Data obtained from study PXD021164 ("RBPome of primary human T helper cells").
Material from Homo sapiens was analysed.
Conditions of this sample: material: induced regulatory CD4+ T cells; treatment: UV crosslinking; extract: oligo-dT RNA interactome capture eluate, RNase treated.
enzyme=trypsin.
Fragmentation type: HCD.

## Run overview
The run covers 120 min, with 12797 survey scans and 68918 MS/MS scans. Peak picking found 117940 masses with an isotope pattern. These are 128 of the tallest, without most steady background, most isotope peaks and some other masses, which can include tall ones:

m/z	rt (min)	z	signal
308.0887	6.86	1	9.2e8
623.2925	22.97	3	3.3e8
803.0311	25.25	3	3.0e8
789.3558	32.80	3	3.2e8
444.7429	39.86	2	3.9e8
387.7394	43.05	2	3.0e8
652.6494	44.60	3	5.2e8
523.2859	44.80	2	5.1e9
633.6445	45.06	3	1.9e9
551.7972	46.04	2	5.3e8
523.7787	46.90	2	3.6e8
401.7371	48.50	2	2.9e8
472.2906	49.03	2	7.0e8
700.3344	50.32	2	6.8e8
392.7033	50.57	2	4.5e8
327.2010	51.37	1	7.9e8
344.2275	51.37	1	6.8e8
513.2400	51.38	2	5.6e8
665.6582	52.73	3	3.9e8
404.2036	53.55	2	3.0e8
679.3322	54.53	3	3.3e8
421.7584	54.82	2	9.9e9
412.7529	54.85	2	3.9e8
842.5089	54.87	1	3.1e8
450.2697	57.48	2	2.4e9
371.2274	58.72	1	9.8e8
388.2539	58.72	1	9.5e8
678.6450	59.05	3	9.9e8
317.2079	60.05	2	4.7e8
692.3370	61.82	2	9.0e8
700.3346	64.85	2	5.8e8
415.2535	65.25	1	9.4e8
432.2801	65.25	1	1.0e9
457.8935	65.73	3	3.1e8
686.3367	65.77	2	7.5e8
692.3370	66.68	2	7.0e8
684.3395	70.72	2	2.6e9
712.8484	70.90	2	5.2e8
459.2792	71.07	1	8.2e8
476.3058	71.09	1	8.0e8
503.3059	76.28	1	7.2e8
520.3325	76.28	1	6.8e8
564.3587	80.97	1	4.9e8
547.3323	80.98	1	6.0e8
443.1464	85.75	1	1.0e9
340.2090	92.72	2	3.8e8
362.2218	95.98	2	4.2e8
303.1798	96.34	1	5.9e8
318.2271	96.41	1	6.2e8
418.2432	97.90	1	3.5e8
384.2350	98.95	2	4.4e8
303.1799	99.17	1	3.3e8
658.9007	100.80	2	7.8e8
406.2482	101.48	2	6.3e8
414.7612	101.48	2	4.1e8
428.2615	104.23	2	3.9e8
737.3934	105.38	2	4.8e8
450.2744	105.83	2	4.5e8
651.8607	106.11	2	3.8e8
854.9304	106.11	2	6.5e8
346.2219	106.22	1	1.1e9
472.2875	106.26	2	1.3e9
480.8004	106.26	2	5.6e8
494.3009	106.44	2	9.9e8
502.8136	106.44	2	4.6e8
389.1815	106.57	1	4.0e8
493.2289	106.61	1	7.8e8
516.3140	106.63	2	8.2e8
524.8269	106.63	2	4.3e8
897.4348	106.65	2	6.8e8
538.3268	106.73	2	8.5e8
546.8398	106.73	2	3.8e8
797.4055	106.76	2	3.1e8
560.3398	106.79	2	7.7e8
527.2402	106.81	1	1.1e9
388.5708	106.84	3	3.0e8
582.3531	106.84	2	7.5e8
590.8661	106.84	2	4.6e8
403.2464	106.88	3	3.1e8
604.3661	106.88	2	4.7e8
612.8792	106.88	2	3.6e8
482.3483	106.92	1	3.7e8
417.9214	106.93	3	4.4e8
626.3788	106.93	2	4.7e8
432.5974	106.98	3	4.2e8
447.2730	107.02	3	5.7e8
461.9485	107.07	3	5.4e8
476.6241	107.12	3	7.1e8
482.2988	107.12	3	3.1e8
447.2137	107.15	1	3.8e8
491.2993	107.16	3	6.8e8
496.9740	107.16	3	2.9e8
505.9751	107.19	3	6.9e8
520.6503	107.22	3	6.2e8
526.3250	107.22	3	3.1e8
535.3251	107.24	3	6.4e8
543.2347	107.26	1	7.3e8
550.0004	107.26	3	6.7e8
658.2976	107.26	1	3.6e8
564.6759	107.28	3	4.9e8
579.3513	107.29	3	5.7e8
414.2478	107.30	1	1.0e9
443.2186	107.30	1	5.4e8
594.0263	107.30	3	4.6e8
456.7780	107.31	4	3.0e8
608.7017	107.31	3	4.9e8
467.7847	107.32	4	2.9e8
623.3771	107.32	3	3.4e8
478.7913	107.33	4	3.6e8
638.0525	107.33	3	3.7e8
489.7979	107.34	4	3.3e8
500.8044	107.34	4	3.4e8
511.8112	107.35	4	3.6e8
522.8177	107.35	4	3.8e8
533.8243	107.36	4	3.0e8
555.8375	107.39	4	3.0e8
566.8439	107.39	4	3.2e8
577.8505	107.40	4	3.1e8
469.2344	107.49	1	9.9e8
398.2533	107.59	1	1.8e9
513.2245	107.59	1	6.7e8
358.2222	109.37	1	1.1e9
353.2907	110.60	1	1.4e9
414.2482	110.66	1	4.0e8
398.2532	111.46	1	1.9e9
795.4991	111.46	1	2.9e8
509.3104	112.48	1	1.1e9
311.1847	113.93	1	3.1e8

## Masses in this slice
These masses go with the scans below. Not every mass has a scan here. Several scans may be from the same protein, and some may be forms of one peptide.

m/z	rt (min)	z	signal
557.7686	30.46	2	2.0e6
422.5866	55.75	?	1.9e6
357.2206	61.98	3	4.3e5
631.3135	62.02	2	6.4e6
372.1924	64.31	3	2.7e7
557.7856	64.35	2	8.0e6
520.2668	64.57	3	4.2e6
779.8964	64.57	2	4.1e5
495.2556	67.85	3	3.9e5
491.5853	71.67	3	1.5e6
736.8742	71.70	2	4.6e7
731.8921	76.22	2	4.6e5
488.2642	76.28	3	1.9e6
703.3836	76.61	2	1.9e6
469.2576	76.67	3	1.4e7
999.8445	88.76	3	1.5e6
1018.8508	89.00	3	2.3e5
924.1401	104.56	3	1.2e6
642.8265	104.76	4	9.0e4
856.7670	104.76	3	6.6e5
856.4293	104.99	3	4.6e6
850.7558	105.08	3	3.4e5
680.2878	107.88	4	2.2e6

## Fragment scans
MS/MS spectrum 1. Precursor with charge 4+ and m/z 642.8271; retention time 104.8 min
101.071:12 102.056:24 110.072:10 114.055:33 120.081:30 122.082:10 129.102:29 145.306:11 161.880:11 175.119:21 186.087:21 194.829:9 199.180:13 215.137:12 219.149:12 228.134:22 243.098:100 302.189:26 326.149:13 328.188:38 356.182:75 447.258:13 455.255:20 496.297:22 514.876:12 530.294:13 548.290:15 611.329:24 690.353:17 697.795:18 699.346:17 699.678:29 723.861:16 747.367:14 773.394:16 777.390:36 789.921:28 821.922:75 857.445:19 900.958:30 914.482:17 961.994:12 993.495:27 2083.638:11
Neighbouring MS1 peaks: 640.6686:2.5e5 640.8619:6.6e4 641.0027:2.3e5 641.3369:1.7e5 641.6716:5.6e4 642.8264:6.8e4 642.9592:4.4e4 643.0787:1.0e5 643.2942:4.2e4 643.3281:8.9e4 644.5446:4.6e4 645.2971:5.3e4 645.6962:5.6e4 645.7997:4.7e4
Peak assignments: 175.119 [y1 +R] | 496.297 [y4 +ALH] | 611.329 [y5 +D] | 914.482 [y8 +GFV] | 723.861 [y13²⁺] | 773.394 [y14²⁺ +V] | 821.922 [y15²⁺ +P] | 548.290 [y15³⁺] | 857.445 [y16²⁺ +A] | 900.958 [y17²⁺ +S] | 993.495 [y19²⁺ +GQ] | 114.055 [b1 +(ac)-A] | 243.098 [b2 +E] | 356.182 [b3 +L] | 455.255 [b4 +V] | 789.921 [y15-CH4SO²⁺] | 328.188 [a3] | 186.087 [internal QG] | 228.134 [internal VQ] | 101.071 [Imm-Q] | 102.056 [Imm-E] | 110.072 [Imm-H] | 120.081 [Imm-F]
Leading candidate: (ac)-AELVQGQSAPVGM(ox)KAEGFVDALHR
Conf.: 99%
Protein: Far upstream element-binding protein 3 (FUBP3, Q96I24)

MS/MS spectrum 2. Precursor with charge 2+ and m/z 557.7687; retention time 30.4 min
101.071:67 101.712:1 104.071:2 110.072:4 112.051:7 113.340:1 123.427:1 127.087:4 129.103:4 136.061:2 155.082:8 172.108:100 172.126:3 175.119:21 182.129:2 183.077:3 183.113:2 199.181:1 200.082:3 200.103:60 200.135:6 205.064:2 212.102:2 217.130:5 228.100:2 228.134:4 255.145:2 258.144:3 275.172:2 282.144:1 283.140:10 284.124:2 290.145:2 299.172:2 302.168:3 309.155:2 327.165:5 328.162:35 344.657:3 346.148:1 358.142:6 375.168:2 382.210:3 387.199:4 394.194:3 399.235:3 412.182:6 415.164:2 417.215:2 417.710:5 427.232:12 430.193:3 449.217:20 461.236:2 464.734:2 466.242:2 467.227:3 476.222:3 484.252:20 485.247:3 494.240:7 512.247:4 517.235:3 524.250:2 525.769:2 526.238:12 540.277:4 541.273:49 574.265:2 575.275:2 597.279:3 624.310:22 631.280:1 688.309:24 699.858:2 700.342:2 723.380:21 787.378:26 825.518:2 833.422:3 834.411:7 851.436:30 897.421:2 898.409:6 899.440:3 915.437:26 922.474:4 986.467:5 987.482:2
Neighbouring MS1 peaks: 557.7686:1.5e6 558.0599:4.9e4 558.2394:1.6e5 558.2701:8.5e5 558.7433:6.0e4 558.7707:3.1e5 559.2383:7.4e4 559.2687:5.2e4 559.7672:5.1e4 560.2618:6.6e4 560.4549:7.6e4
Peak assignments: 175.119 [y1 +R] | 290.145 [y2 +D] | 387.199 [y3 +P] | 484.252 [y4 +P] | 541.273 [y5 +G] | 688.309 [y6 +M(ox)] | 344.657 [y6²⁺] | 787.378 [y7 +V] | 394.194 [y7²⁺] | 915.437 [y8 +Q] | 986.467 [y9 +A] | 200.103 [b2 +(cam)-AA] | 328.162 [b3 +Q] | 427.232 [b4 +V] | 574.265 [b5 +M(ox)] | 466.242 [y4-H2O] | 467.227 [y4-NH3] | 524.250 [y5-NH3] | 624.310 [y6-CH4SO] | 723.380 [y7-CH4SO] | 851.436 [y8-CH4SO] | 897.421 [y8-H2O] | 898.409 [y8-NH3] | 449.217 [y8-H2O²⁺] | 922.474 [y9-CH4SO] | 101.071 [a1] | 172.108 [a2] | 399.235 [a4] | 525.769 [precursor-CH4SO²⁺] | 127.087 [internal GP-CO] | 155.082 [internal GP] | 205.064 [internal M(ox)G] | 228.134 [internal QV] | 299.172 [internal AQV] | 375.168 [internal QVM(ox)]
Leading candidate: (cam)-AAQVM(ox)GPPDR
Conf.: 85%
Protein: Far upstream element-binding protein 3 (FUBP3, Q96I24)

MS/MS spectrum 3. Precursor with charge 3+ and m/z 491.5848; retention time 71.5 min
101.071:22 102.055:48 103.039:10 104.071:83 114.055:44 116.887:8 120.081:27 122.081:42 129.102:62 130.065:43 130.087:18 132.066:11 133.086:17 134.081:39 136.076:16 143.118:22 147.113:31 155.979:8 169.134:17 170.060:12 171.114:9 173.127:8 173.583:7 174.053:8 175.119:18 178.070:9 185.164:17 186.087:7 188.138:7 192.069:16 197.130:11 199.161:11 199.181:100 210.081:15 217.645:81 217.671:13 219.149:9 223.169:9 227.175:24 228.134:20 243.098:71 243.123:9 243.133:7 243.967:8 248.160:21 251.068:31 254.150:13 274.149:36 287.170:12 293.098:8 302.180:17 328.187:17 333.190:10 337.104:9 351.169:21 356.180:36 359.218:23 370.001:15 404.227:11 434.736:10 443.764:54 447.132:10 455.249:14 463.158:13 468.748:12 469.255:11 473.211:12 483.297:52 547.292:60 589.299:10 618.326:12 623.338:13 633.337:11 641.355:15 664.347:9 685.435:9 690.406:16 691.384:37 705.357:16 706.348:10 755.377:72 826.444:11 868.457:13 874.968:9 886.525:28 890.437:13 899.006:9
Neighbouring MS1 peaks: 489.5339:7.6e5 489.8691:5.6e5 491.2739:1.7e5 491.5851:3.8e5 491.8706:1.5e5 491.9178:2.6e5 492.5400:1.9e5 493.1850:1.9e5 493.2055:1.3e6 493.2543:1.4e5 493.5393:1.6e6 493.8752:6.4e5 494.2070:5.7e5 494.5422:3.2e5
Relative to scan 1, the neutral mass is about 1095.55 Da lighter. The peaks in common include scan 1's b1, b2, b3 and b4. Shifted by that mass, divided by the ion's charge: scan 1's y15²⁺ to 274.149 (y5²⁺ here).
Peak assignments: 147.113 [y1 +K] | 351.169 [y3 +GM(ox)] | 547.292 [y5 +PV] | 274.149 [y5²⁺] | 618.326 [y6 +A] | 705.357 [y7 +S] | 890.437 [y9 +GQ] | 114.055 [b1 +(ac)-A] | 243.098 [b2 +E] | 356.180 [b3 +L] | 455.249 [b4 +V] | 129.102 [y1-H2O] | 130.087 [y1-NH3] | 287.170 [y3-CH4SO] | 826.444 [y9-CH4SO] | 328.187 [a3] | 254.150 [internal PVG] | 101.071 [Imm-Q] | 102.055 [Imm-E]
Leading candidate: (ac)-AELVQGQSAPVGM(ox)K
Conf.: 99%
Protein: Far upstream element-binding protein 3 (FUBP3, Q96I24)

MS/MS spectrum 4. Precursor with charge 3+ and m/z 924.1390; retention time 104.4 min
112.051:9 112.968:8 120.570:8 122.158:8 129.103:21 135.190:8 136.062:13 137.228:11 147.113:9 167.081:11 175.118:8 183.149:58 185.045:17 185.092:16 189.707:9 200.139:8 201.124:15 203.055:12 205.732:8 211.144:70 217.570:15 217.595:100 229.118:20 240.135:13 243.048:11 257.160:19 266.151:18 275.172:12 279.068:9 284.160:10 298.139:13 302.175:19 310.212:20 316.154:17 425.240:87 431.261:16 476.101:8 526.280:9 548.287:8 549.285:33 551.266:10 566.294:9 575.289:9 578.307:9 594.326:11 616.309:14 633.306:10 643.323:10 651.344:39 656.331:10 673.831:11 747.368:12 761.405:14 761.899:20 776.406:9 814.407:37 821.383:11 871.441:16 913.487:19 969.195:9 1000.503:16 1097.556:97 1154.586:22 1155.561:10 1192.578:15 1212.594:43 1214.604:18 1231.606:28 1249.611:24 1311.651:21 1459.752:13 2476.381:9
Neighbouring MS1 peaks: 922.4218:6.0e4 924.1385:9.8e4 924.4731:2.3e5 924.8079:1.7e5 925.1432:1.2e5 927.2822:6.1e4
Peak assignments: 147.113 [y1 +K] | 275.172 [y2 +Q] | 431.261 [y4 +GV] | 594.326 [y5 +Y] | 651.344 [y6 +G] | 814.407 [y7 +Y] | 913.487 [y8 +V] | 1000.503 [y9 +S] | 1097.556 [y10 +P] | 549.285 [y10²⁺] | 1212.594 [y11 +D] | 1311.651 [y12 +V] | 656.331 [y12²⁺] | 761.405 [y14²⁺ +PL] | 229.118 [b2 +ID] | 316.154 [b3 +S] | 526.280 [b5 +IP] | 1249.611 [b11] | 673.831 [b12²⁺ +P] | 1459.752 [b13 +L] | 129.103 [y1-H2O] | 257.160 [y2-H2O] | 298.139 [b3-H2O] | 1231.606 [b11-H2O] | 616.309 [b11-H2O²⁺] | 201.124 [a2] | 266.151 [internal PSV-H2O] | 284.160 [internal PSV] | 310.212 [internal PLV] | 425.240 [internal PLVD] | 633.306 [internal PH(cam)LNN]
Leading candidate: IDSIPH(cam)LNNSTPLVDPSVYGYGVQK
Conf.: 65%
Protein: Far upstream element-binding protein 3 (FUBP3, Q96I24), if the peptide is right

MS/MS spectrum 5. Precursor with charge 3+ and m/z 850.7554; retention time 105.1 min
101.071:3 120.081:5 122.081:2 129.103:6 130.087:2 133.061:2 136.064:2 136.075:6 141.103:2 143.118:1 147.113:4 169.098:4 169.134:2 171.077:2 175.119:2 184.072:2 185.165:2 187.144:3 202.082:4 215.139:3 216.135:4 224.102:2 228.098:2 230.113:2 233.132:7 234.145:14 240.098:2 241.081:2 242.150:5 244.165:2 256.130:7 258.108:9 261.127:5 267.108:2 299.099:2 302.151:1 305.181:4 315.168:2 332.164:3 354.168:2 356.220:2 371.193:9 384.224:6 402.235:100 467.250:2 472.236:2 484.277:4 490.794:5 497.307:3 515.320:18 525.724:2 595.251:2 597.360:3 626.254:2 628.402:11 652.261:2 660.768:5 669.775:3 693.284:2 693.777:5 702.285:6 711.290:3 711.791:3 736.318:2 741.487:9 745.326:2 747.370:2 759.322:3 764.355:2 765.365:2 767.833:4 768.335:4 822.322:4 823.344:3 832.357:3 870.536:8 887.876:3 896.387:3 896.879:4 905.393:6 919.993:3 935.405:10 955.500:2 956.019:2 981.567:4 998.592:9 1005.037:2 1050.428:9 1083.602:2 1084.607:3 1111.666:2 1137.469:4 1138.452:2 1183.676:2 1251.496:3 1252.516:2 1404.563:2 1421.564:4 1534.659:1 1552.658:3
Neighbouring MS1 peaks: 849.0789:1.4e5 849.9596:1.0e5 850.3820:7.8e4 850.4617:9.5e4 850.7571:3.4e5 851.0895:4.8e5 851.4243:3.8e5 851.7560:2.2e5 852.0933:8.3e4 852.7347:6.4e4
Peak assignments: 147.113 [y1 +K] | 234.145 [y2 +S] | 305.181 [y3 +A] | 402.235 [y4 +P] | 515.320 [y5 +I] | 628.402 [y6 +L] | 741.487 [y7 +I] | 870.536 [y8 +E] | 998.592 [y9 +Q] | 1111.666 [y10 +I] | 822.322 [b8] | 935.405 [b9 +I] | 1050.428 [b10 +D] | 525.724 [b10²⁺] | 1137.469 [b11 +S] | 1251.496 [b12 +N] | 626.254 [b12²⁺] | 669.775 [b13²⁺ +S] | 1552.658 [b15 +TI] | 905.393 [b17²⁺ +QE] | 129.103 [y1-H2O] | 130.087 [y1-NH3] | 216.135 [y2-H2O] | 384.224 [y4-H2O] | 497.307 [y5-H2O] | 981.567 [y9-NH3] | 490.794 [y9-H2O²⁺] | 660.768 [b13-H2O²⁺] | 1421.564 [b14-H2O] | 711.290 [b14-H2O²⁺] | 711.791 [b14-NH3²⁺] | 1534.659 [b15-H2O] | 767.833 [b15-H2O²⁺] | 768.335 [b15-NH3²⁺] | 832.357 [b16-NH3²⁺] | 896.387 [b17-H2O²⁺] | 896.879 [b17-NH3²⁺] | 141.103 [internal PA-CO] | 169.098 [internal PA] | 184.072 [internal SN-H2O] | 187.144 [internal TI-CO] | 202.082 [internal SN] | 215.139 [internal TI] | 230.113 [internal QE-CO] | 240.098 [internal QE-H2O] | 242.150 [internal IQ] | 256.130 [internal PAS] | 258.108 [internal QE] | 302.151 [internal PGF] | 356.220 [internal EIL] | 371.193 [internal IQE] | 484.277 [internal IQEI] | 101.071 [Imm-Q] | 120.081 [Imm-F]
Leading candidate: NGPGFHN(-nh3)DIDSNSTIQEILIPASK
Conf.: 35%
Other contenders: N(-nh3)GPGFHNDIDSNSTIQEILIPASK (35%)
Protein: Far upstream element-binding protein 3 (FUBP3, Q96I24), if the peptide is right

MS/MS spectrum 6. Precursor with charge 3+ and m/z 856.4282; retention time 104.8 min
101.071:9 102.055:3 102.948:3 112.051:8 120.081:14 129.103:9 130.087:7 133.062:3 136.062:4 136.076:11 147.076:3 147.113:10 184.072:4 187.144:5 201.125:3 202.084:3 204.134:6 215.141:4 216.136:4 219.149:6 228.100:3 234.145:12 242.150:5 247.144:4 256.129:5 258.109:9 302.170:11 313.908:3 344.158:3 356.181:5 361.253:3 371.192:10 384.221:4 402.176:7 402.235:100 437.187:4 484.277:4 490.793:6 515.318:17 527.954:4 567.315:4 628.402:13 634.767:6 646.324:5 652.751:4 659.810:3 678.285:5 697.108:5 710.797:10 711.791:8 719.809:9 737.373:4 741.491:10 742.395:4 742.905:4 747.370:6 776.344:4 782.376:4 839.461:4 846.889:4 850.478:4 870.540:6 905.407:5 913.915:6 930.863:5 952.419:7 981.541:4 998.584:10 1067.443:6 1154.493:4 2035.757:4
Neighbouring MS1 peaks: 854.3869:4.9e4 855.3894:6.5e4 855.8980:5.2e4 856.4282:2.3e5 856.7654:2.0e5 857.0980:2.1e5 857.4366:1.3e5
Peak assignments: 147.113 [y1 +K] | 234.145 [y2 +S] | 402.235 [y4 +PA] | 515.318 [y5 +I] | 628.402 [y6 +L] | 741.491 [y7 +I] | 870.540 [y8 +E] | 998.584 [y9 +Q] | 952.419 [b9] | 1067.443 [b10 +D] | 1154.493 [b11 +S] | 634.767 [b12²⁺ +N] | 678.285 [b13²⁺ +S] | 913.915 [b17²⁺] | 129.103 [y1-H2O] | 130.087 [y1-NH3] | 216.136 [y2-H2O] | 384.221 [y4-H2O] | 490.793 [y9-H2O²⁺] | 742.395 [y14-NH3²⁺] | 719.809 [b14-H2O²⁺] | 776.344 [b15-H2O²⁺] | 184.072 [internal SN-H2O] | 187.144 [internal TI-CO] | 202.084 [internal SN] | 215.141 [internal TI] | 242.150 [internal IQ] | 256.129 [internal PAS] | 258.109 [internal QE] | 302.170 [internal STI] | 371.192 [internal IQE] | 484.277 [internal IQEI] | 101.071 [Imm-Q] | 102.055 [Imm-E] | 120.081 [Imm-F]
Leading candidate: NGPGFHNDIDSNSTIQEILIPASK
Conf.: 99%
Protein: Far upstream element-binding protein 3 (FUBP3, Q96I24)

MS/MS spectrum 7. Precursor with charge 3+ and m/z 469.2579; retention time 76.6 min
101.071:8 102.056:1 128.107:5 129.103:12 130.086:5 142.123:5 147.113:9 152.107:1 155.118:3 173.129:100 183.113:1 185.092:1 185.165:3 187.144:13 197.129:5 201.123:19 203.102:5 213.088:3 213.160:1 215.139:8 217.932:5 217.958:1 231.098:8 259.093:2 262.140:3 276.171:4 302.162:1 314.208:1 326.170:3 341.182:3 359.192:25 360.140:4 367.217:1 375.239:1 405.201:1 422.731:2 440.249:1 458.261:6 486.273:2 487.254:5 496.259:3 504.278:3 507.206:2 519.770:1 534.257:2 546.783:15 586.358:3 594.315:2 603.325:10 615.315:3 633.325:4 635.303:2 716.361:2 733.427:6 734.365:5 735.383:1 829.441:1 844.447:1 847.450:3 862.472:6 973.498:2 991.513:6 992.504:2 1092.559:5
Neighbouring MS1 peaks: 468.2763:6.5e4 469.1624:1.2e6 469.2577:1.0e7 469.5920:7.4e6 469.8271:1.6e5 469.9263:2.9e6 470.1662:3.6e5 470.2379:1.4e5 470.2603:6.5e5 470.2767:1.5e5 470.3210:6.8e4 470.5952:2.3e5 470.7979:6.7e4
Peak assignments: 147.113 [y1 +K] | 262.140 [y2 +D] | 359.192 [y3 +P] | 458.261 [y4 +V] | 586.358 [y5 +K] | 733.427 [y6 +F] | 367.217 [y6²⁺] | 862.472 [y7 +E] | 991.513 [y8 +E] | 496.259 [y8²⁺] | 1092.559 [y9 +T] | 546.783 [y9²⁺] | 603.325 [y10²⁺ +I] | 201.123 [b2 +TV] | 314.208 [b3 +I] | 129.103 [y1-H2O] | 130.086 [y1-NH3] | 341.182 [y3-H2O] | 440.249 [y4-H2O] | 422.731 [y7-H2O²⁺] | 973.498 [y8-H2O] | 487.254 [y8-H2O²⁺] | 594.315 [y10-H2O²⁺] | 183.113 [b2-H2O] | 173.129 [a2] | 185.092 [internal PD-CO] | 185.165 [internal VI-CO] | 187.144 [internal IT-CO] | 197.129 [internal VP] | 203.102 [internal TE-CO] | 213.088 [internal PD] | 213.160 [internal VI] | 215.139 [internal IT] | 231.098 [internal TE] | 259.093 [internal EE] | 276.171 [internal FK] | 360.140 [internal TEE] | 375.239 [internal FKV] | 504.278 [internal EFKV] | 507.206 [internal TEEF] | 534.257 [internal EEFK] | 102.056 [Imm-E]
Leading candidate: TVITEEFKVPDK
Conf.: 99%
Protein: Far upstream element-binding protein 3 (FUBP3, Q96I24)

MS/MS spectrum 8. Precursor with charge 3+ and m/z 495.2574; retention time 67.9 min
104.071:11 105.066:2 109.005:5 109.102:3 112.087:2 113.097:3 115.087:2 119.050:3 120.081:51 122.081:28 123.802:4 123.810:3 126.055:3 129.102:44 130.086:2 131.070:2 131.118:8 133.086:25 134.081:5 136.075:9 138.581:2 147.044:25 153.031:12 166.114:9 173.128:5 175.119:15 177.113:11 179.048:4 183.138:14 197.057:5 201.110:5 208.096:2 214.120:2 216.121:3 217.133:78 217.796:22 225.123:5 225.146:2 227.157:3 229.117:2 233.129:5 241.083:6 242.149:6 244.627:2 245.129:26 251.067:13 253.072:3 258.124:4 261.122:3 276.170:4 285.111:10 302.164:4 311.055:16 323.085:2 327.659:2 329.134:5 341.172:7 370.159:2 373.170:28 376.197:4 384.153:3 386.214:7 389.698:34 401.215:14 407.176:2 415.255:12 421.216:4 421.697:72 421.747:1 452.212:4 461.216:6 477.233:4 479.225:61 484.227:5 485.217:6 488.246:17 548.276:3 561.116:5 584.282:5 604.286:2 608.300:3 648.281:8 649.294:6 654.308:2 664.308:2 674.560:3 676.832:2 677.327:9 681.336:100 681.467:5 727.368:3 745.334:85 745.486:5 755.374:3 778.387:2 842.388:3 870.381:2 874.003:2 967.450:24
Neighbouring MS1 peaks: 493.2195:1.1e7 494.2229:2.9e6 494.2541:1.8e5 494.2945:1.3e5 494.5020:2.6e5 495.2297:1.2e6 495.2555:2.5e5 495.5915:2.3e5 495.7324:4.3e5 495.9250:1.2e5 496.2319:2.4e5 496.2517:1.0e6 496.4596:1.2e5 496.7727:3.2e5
Peak assignments: 175.119 [y1 +R] | 401.215 [y3 +PE] | 201.110 [y3²⁺] | 488.246 [y4 +S] | 244.627 [y4²⁺] | 755.374 [y7 +D(-h2o)GI] | 967.450 [y9 +PD] | 484.227 [y9²⁺] | 548.276 [y10²⁺ +K] | 242.149 [b2 +IQ] | 676.832 [y12-H2O²⁺] | 677.327 [y12-NH3²⁺] | 225.123 [b2-NH3] | 112.087 [Imm-R-NH3] | 120.081 [Imm-F]
Leading candidate: IQFKPDD(-h2o)GISPER
Conf.: 25%
Other contenders: IQFKPD(-h2o)DGISPER (10%)
Protein: Far upstream element-binding protein 3 (FUBP3, Q96I24), if the peptide is right

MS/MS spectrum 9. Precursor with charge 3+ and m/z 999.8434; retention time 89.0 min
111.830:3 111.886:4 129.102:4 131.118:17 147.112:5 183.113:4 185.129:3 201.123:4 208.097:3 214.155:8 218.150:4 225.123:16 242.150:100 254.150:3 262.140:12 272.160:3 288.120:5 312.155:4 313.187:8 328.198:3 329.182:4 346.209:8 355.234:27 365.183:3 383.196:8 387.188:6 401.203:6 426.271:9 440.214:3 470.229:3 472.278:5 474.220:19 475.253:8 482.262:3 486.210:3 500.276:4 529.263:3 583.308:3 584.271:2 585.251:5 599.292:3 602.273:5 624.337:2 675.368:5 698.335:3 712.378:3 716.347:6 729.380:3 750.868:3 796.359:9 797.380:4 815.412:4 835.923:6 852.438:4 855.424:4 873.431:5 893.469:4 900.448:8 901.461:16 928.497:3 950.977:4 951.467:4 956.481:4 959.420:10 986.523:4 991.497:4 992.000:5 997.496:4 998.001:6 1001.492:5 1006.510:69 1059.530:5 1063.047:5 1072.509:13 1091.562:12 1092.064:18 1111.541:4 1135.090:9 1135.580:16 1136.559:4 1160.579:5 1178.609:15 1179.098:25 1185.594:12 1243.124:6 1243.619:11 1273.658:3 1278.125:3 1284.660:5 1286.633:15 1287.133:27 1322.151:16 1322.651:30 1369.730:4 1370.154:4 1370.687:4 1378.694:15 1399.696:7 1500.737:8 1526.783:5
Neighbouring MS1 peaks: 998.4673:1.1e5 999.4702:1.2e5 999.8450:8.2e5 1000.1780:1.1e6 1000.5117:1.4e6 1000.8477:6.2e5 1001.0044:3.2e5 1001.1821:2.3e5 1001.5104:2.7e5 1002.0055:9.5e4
Peak assignments: 147.112 [y1 +K] | 218.150 [y2 +A] | 346.209 [y3 +Q] | 475.253 [y4 +E] | 675.368 [y6 +SI] | 901.461 [y8 +PE] | 1059.530 [y10 +GT] | 1160.579 [y11 +T] | 1273.658 [y12 +L] | 815.412 [y15²⁺ +PC(cam)V] | 893.469 [y16²⁺ +R] | 1006.510 [y18²⁺ +PE] | 1063.047 [y19²⁺ +I] | 1091.562 [y20²⁺ +G] | 1135.090 [y21²⁺ +S] | 1243.124 [y23²⁺ +ES] | 1286.633 [y24²⁺ +S] | 1322.151 [y25²⁺ +A] | 1378.694 [y26²⁺ +I] | 242.150 [b2 +IQ] | 355.234 [b3 +I] | 426.271 [b4 +A] | 729.380 [b7 +SES] | 873.431 [b9 +SG] | 986.523 [b10 +I] | 129.102 [y1-H2O] | 201.123 [y2-NH3] | 328.198 [y3-H2O] | 329.182 [y3-NH3] | 997.496 [y18-H2O²⁺] | 998.001 [y18-NH3²⁺] | 1278.125 [y24-NH3²⁺] | 225.123 [b2-NH3] | 624.337 [b6-H2O] | 855.424 [b9-H2O] | 214.155 [a2] | 185.129 [internal IA] | 254.150 [internal IAS-H2O] | 272.160 [internal IAS] | 288.120 [internal ASE] | 313.187 [internal QIA] | 401.203 [internal IASE] | 1092.064 [y20²⁺ isotope] | 1243.619 [y23²⁺ isotope] | 1287.133 [y24²⁺ isotope] | 1322.651 [y25²⁺ isotope]
Leading candidate: IQIASESSGIPERPC(cam)VLTGTPESIEQAK
Conf.: 99%
Protein: Far upstream element-binding protein 3 (FUBP3, Q96I24)

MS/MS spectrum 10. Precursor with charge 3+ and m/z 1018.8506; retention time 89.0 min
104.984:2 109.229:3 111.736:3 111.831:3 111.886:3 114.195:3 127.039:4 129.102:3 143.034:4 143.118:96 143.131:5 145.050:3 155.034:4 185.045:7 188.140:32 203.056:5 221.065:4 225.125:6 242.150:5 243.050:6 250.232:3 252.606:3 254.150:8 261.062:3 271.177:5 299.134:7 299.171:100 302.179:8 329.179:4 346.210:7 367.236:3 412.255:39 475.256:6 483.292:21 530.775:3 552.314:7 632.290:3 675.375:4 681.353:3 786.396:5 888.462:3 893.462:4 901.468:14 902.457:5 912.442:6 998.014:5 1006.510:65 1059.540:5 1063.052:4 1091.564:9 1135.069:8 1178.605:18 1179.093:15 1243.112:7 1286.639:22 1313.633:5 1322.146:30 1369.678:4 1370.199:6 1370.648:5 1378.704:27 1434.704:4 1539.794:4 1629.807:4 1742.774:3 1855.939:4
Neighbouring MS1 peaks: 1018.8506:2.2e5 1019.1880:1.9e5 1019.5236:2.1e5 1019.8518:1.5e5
Compared with scan 9, this peptide measures about 57.02 Da heavier. The peaks in common include scan 9's y18²⁺, y19²⁺, y20²⁺, y21²⁺, y23²⁺, y24²⁺, y25²⁺ and y26²⁺. Shifted by that mass: that scan's b2 to 299.171, b3 to 412.255, b4 to 483.292, b7 to 786.396.
Peak assignments: 346.210 [y3 +QAK] | 475.256 [y4 +E] | 675.375 [y6 +SI] | 901.468 [y8 +PE] | 1059.540 [y10 +GT] | 1629.807 [y15] | 893.462 [y16²⁺ +R] | 1006.510 [y18²⁺ +PE] | 1063.052 [y19²⁺ +I] | 1091.564 [y20²⁺ +G] | 1135.069 [y21²⁺ +S] | 1178.605 [y22²⁺ +S] | 1243.112 [y23²⁺ +E] | 1286.639 [y24²⁺ +S] | 1322.146 [y25²⁺ +A] | 1378.704 [y26²⁺ +I] | 299.171 [b2 +(cam)-IQ] | 412.255 [b3 +I] | 483.292 [b4 +A] | 786.396 [b7 +SES] | 129.102 [y1-H2O] | 329.179 [y3-NH3] | 998.014 [y18-NH3²⁺] | 1313.633 [y25-NH3²⁺] | 1369.678 [y26-H2O²⁺] | 1370.199 [y26-NH3²⁺] | 552.314 [b5-H2O] | 681.353 [b6-H2O] | 912.442 [b9-H2O] | 143.118 [a1] | 271.177 [a2] | 242.150 [internal QI]
Leading candidate: (cam)-IQIASESSGIPERPC(cam)VLTGTPESIEQAK
Conf.: 75%
Protein: Far upstream element-binding protein 3 (FUBP3, Q96I24), if the peptide is right

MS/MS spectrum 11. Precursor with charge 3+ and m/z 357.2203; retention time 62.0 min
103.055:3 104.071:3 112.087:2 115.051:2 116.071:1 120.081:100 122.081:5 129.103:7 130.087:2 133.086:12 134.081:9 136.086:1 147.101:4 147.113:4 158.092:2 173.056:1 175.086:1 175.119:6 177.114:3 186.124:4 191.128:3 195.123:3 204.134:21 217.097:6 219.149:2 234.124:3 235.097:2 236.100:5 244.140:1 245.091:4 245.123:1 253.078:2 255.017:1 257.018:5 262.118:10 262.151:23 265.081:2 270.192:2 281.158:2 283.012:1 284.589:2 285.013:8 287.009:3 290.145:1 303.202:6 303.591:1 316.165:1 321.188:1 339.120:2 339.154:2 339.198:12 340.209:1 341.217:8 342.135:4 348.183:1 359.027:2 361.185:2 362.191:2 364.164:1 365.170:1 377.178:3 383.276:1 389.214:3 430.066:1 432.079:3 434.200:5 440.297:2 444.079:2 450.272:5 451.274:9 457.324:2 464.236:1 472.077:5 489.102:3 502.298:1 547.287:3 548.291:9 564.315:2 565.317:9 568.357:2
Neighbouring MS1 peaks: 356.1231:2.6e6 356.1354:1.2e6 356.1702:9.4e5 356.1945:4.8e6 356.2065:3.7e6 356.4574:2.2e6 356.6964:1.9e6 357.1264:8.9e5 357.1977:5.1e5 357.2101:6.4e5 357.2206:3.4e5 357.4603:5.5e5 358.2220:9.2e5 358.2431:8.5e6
Peak assignments: 175.119 [y1 +R] | 290.145 [y2 +D] | 389.214 [y3 +V] | 502.298 [y4 +I] | 270.192 [b2 +RL] | 383.276 [b3 +L] | 440.297 [b4 +G] | 568.357 [b5 +Q] | 158.092 [y1-NH3] | 112.087 [Imm-R-NH3]
Leading candidate: RLLGQIVDR
Conf.: 90%
Protein: Far upstream element-binding protein 3 (FUBP3, Q96I24)

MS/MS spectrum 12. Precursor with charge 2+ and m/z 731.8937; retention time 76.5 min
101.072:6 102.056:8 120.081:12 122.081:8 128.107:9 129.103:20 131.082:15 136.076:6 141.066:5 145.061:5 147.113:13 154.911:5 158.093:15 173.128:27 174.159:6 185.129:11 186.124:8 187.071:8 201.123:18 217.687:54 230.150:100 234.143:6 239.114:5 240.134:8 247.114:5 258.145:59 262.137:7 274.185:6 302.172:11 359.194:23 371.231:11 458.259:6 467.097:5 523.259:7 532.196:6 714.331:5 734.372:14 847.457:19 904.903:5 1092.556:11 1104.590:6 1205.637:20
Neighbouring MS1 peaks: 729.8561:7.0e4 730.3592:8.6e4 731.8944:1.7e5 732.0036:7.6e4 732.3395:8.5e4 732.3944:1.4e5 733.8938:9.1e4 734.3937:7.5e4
Compared with scan 7, this peptide measures about 57.02 Da heavier. Recurring here: that scan's y1, y2, y3, y4 and y9. Moved by the same mass: scan 7's b2 to 258.145, b3 to 371.231.
Peak assignments: 147.113 [y1 +K] | 262.137 [y2 +D] | 359.194 [y3 +P] | 458.259 [y4 +V] | 1092.556 [y9] | 1205.637 [y10 +I] | 258.145 [b2 +(cam)-TV] | 371.231 [b3 +I] | 1104.590 [b9] | 129.103 [y1-H2O] | 240.134 [b2-H2O] | 131.082 [a1] | 230.150 [a2] | 102.056 [Imm-E] | 120.081 [Imm-F]
Leading candidate: (cam)-TVITEEFKVPDK
Conf.: 60%
Protein: Far upstream element-binding protein 3 (FUBP3, Q96I24), if the peptide is right

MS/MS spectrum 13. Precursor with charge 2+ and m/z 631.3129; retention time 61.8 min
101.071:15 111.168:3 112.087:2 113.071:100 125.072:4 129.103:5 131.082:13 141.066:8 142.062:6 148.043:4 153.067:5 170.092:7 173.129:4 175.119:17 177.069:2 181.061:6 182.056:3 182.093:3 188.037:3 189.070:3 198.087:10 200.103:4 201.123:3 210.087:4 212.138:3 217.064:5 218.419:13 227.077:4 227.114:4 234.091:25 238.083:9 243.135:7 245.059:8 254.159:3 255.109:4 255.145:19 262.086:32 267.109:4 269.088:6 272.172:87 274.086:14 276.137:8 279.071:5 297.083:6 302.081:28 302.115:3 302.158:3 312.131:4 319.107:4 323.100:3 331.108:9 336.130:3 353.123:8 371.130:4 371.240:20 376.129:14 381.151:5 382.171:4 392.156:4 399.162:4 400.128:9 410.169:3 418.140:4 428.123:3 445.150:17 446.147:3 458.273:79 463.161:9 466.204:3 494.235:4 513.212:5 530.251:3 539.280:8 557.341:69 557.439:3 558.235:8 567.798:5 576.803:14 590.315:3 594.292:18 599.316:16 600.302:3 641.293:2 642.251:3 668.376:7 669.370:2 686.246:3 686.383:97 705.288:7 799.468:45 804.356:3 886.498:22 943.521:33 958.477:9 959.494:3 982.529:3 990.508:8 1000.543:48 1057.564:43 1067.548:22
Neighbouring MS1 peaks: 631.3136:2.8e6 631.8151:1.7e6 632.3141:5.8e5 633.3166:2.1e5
Peak assignments: 175.119 [y1 +R] | 272.172 [y2 +P] | 371.240 [y3 +V] | 458.273 [y4 +S] | 557.341 [y5 +V] | 686.383 [y6 +E] | 799.468 [y7 +I] | 886.498 [y8 +S] | 943.521 [y9 +G] | 1000.543 [y10 +G] | 1057.564 [y11 +G] | 262.086 [b2 +(cam)-M(ox)G] | 319.107 [b3 +G] | 376.129 [b4 +G] | 463.161 [b5 +S] | 705.288 [b7 +IE] | 804.356 [b8 +V] | 254.159 [y2-H2O] | 255.145 [y2-NH3] | 668.376 [y6-H2O] | 982.529 [y10-H2O] | 198.087 [b2-CH4SO] | 255.109 [b3-CH4SO] | 312.131 [b4-CH4SO] | 399.162 [b5-CH4SO] | 445.150 [b5-H2O] | 558.235 [b6-H2O] | 641.293 [b7-CH4SO] | 177.069 [a1] | 234.091 [a2] | 599.316 [precursor-CH4SO²⁺] | 173.129 [internal SI-CO] | 201.123 [internal SI] | 243.135 [internal IE] | 112.087 [Imm-R-NH3]
Leading candidate: (cam)-M(ox)GGGSIEVSVPR
Conf.: 90%
Protein: Far upstream element-binding protein 3 (FUBP3, Q96I24)

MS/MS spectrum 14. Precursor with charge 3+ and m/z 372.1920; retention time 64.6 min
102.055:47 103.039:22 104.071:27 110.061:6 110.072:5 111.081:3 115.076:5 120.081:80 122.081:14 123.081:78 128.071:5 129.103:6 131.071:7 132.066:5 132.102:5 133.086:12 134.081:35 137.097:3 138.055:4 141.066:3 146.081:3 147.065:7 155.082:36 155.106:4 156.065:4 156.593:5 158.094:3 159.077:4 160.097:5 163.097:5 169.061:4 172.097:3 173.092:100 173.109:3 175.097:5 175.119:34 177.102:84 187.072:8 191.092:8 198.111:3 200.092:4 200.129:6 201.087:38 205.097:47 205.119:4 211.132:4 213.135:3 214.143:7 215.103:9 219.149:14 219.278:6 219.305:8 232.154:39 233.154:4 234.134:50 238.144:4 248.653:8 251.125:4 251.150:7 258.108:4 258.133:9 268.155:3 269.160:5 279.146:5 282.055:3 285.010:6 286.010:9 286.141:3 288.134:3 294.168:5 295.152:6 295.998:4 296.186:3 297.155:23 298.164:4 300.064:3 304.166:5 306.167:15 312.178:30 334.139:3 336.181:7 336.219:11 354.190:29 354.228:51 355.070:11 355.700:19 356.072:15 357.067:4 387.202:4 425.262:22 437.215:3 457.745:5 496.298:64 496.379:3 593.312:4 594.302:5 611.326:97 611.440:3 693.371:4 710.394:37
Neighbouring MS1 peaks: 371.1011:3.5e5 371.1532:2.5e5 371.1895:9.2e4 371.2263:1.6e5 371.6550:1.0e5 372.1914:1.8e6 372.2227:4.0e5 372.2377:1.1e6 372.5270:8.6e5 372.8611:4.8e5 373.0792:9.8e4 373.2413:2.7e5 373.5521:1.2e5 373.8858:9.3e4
Relative to scan 1, the neutral mass is about 1453.73 Da lighter. Recurring here: scan 1's y1, y4 and y5.
Peak assignments: 175.119 [y1 +R] | 312.178 [y2 +H] | 156.593 [y2²⁺] | 425.262 [y3 +L] | 213.135 [y3²⁺] | 496.298 [y4 +A] | 248.653 [y4²⁺] | 611.326 [y5 +D] | 306.167 [y5²⁺] | 710.394 [y6 +V] | 355.700 [y6²⁺] | 457.745 [y8²⁺ +GF] | 201.087 [b2 +AE] | 258.108 [b3 +G] | 158.094 [y1-NH3] | 294.168 [y2-H2O] | 295.152 [y2-NH3] | 593.312 [y5-H2O] | 594.302 [y5-NH3] | 693.371 [y6-NH3] | 173.092 [a2] | 286.141 [internal VDA] | 304.166 [internal GFV] | 334.139 [internal EGF] | 437.215 [internal DALH] | 102.055 [Imm-E] | 110.072 [Imm-H] | 120.081 [Imm-F]
Leading candidate: AEGFVDALHR
Conf.: 99%
Protein: Far upstream element-binding protein 3 (FUBP3, Q96I24)

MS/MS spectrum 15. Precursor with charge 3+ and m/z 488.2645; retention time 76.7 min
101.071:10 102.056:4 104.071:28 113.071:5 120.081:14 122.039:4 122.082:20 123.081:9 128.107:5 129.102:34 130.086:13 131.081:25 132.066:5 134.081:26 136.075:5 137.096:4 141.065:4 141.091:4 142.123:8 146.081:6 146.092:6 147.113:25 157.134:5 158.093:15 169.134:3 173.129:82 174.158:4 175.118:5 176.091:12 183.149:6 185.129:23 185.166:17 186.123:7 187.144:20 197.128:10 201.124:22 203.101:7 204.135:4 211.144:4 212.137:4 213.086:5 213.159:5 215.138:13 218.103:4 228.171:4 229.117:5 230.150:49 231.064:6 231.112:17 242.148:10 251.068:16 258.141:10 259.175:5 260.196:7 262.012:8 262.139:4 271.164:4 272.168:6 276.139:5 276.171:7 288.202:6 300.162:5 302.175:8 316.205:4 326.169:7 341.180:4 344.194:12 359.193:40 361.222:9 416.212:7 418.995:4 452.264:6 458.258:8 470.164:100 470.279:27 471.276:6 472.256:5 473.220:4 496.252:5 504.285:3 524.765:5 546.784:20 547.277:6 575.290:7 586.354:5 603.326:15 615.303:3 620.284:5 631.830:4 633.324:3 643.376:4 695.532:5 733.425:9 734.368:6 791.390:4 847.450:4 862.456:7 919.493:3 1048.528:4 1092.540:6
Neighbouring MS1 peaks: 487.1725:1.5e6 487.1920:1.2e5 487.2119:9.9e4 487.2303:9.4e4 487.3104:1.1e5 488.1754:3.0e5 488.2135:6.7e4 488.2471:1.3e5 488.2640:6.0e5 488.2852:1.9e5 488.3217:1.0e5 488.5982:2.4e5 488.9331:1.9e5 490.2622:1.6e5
Peak assignments: 147.113 [y1 +K] | 262.139 [y2 +D] | 359.193 [y3 +P] | 458.258 [y4 +V] | 586.354 [y5 +K] | 733.425 [y6 +F] | 862.456 [y7 +E] | 1048.528 [y8 +E(cam)] | 524.765 [y8²⁺] | 575.290 [y9²⁺ +T] | 631.830 [y10²⁺ +I] | 201.124 [b2 +TV] | 129.102 [y1-H2O] | 130.086 [y1-NH3] | 341.180 [y3-H2O] | 173.129 [a2] | 102.056 [Imm-E] | 120.081 [Imm-F]
Leading candidate: TVITE(cam)EFKVPDK
Conf.: 45%
Other contenders: TVITEE(cam)FKVPDK (25%)
Protein: Far upstream element-binding protein 3 (FUBP3, Q96I24), if the peptide is right

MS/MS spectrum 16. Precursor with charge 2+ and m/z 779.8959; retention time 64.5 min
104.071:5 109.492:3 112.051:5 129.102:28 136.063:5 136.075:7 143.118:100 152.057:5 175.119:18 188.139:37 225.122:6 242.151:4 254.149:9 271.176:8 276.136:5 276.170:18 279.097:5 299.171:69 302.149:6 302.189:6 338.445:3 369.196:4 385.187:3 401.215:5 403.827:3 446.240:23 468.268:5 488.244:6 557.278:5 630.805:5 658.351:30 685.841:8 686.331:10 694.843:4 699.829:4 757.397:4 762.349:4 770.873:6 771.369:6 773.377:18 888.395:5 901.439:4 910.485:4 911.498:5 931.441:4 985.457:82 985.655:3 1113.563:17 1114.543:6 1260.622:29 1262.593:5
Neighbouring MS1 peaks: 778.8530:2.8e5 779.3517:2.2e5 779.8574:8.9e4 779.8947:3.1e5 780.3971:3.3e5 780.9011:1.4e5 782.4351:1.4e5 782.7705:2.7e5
Peak assignments: 175.119 [y1 +R] | 401.215 [y3 +PE] | 488.244 [y4 +S] | 658.351 [y6 +GI] | 773.377 [y7 +D] | 985.457 [y9 +PD] | 1113.563 [y10 +K] | 557.278 [y10²⁺] | 1260.622 [y11 +F] | 694.843 [y12²⁺ +Q] | 299.171 [b2 +(cam)-IQ] | 446.240 [b3 +F] | 901.439 [b7] | 685.841 [y12-H2O²⁺] | 686.331 [y12-NH3²⁺] | 143.118 [a1] | 271.176 [a2] | 276.136 [internal QF] | 276.170 [internal FK]
Leading candidate: (cam)-IQFKPDDGISPER
Conf.: 85%
Protein: Far upstream element-binding protein 3 (FUBP3, Q96I24)

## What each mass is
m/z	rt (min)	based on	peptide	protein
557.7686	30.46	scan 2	(cam)-AAQVM(ox)GPPDR	FUBP3
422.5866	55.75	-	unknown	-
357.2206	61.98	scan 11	RLLGQIVDR	FUBP3
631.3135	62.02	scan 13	(cam)-M(ox)GGGSIEVSVPR	FUBP3
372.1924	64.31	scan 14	AEGFVDALHR	FUBP3
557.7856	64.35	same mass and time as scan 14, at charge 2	AEGFVDALHR	FUBP3
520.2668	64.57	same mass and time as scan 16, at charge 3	(cam)-IQFKPDDGISPER	FUBP3
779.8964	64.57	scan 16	(cam)-IQFKPDDGISPER	FUBP3
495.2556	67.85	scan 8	IQFKPDD(-h2o)GISPER (only a guess)	FUBP3, if the peptide is right
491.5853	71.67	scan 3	(ac)-AELVQGQSAPVGM(ox)K	FUBP3
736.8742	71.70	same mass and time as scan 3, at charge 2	(ac)-AELVQGQSAPVGM(ox)K	FUBP3
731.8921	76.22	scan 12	(cam)-TVITEEFKVPDK (uncertain)	FUBP3, if the peptide is right
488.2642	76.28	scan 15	TVITE(cam)EFKVPDK (only a guess)	FUBP3, if the peptide is right
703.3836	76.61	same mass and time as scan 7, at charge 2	TVITEEFKVPDK	FUBP3
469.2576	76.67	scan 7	TVITEEFKVPDK	FUBP3
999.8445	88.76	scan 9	IQIASESSGIPERPC(cam)VLTGTPESIEQAK	FUBP3
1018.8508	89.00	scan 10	(cam)-IQIASESSGIPERPC(cam)VLTGTPESIEQAK (uncertain)	FUBP3, if the peptide is right
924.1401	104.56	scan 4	IDSIPH(cam)LNNSTPLVDPSVYGYGVQK (uncertain)	FUBP3, if the peptide is right
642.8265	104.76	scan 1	(ac)-AELVQGQSAPVGM(ox)KAEGFVDALHR	FUBP3
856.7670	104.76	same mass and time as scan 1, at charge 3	(ac)-AELVQGQSAPVGM(ox)KAEGFVDALHR	FUBP3
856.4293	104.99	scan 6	NGPGFHNDIDSNSTIQEILIPASK	FUBP3
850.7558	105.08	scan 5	NGPGFHN(-nh3)DIDSNSTIQEILIPASK (only a guess)	FUBP3, if the peptide is right
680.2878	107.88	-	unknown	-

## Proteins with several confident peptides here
- Scans 1, 2, 3, 6, 7, 9, 11, 13, 14 and 16: 10 peptides of Far upstream element-binding protein 3 (FUBP3, Q96I24). These scans cover residues 2-25, 76-87, 111-147, 150-173, 251-262 and 287-309 of its 572 residues. Scans 4, 5, 8, 10, 12 and 15 may belong here too.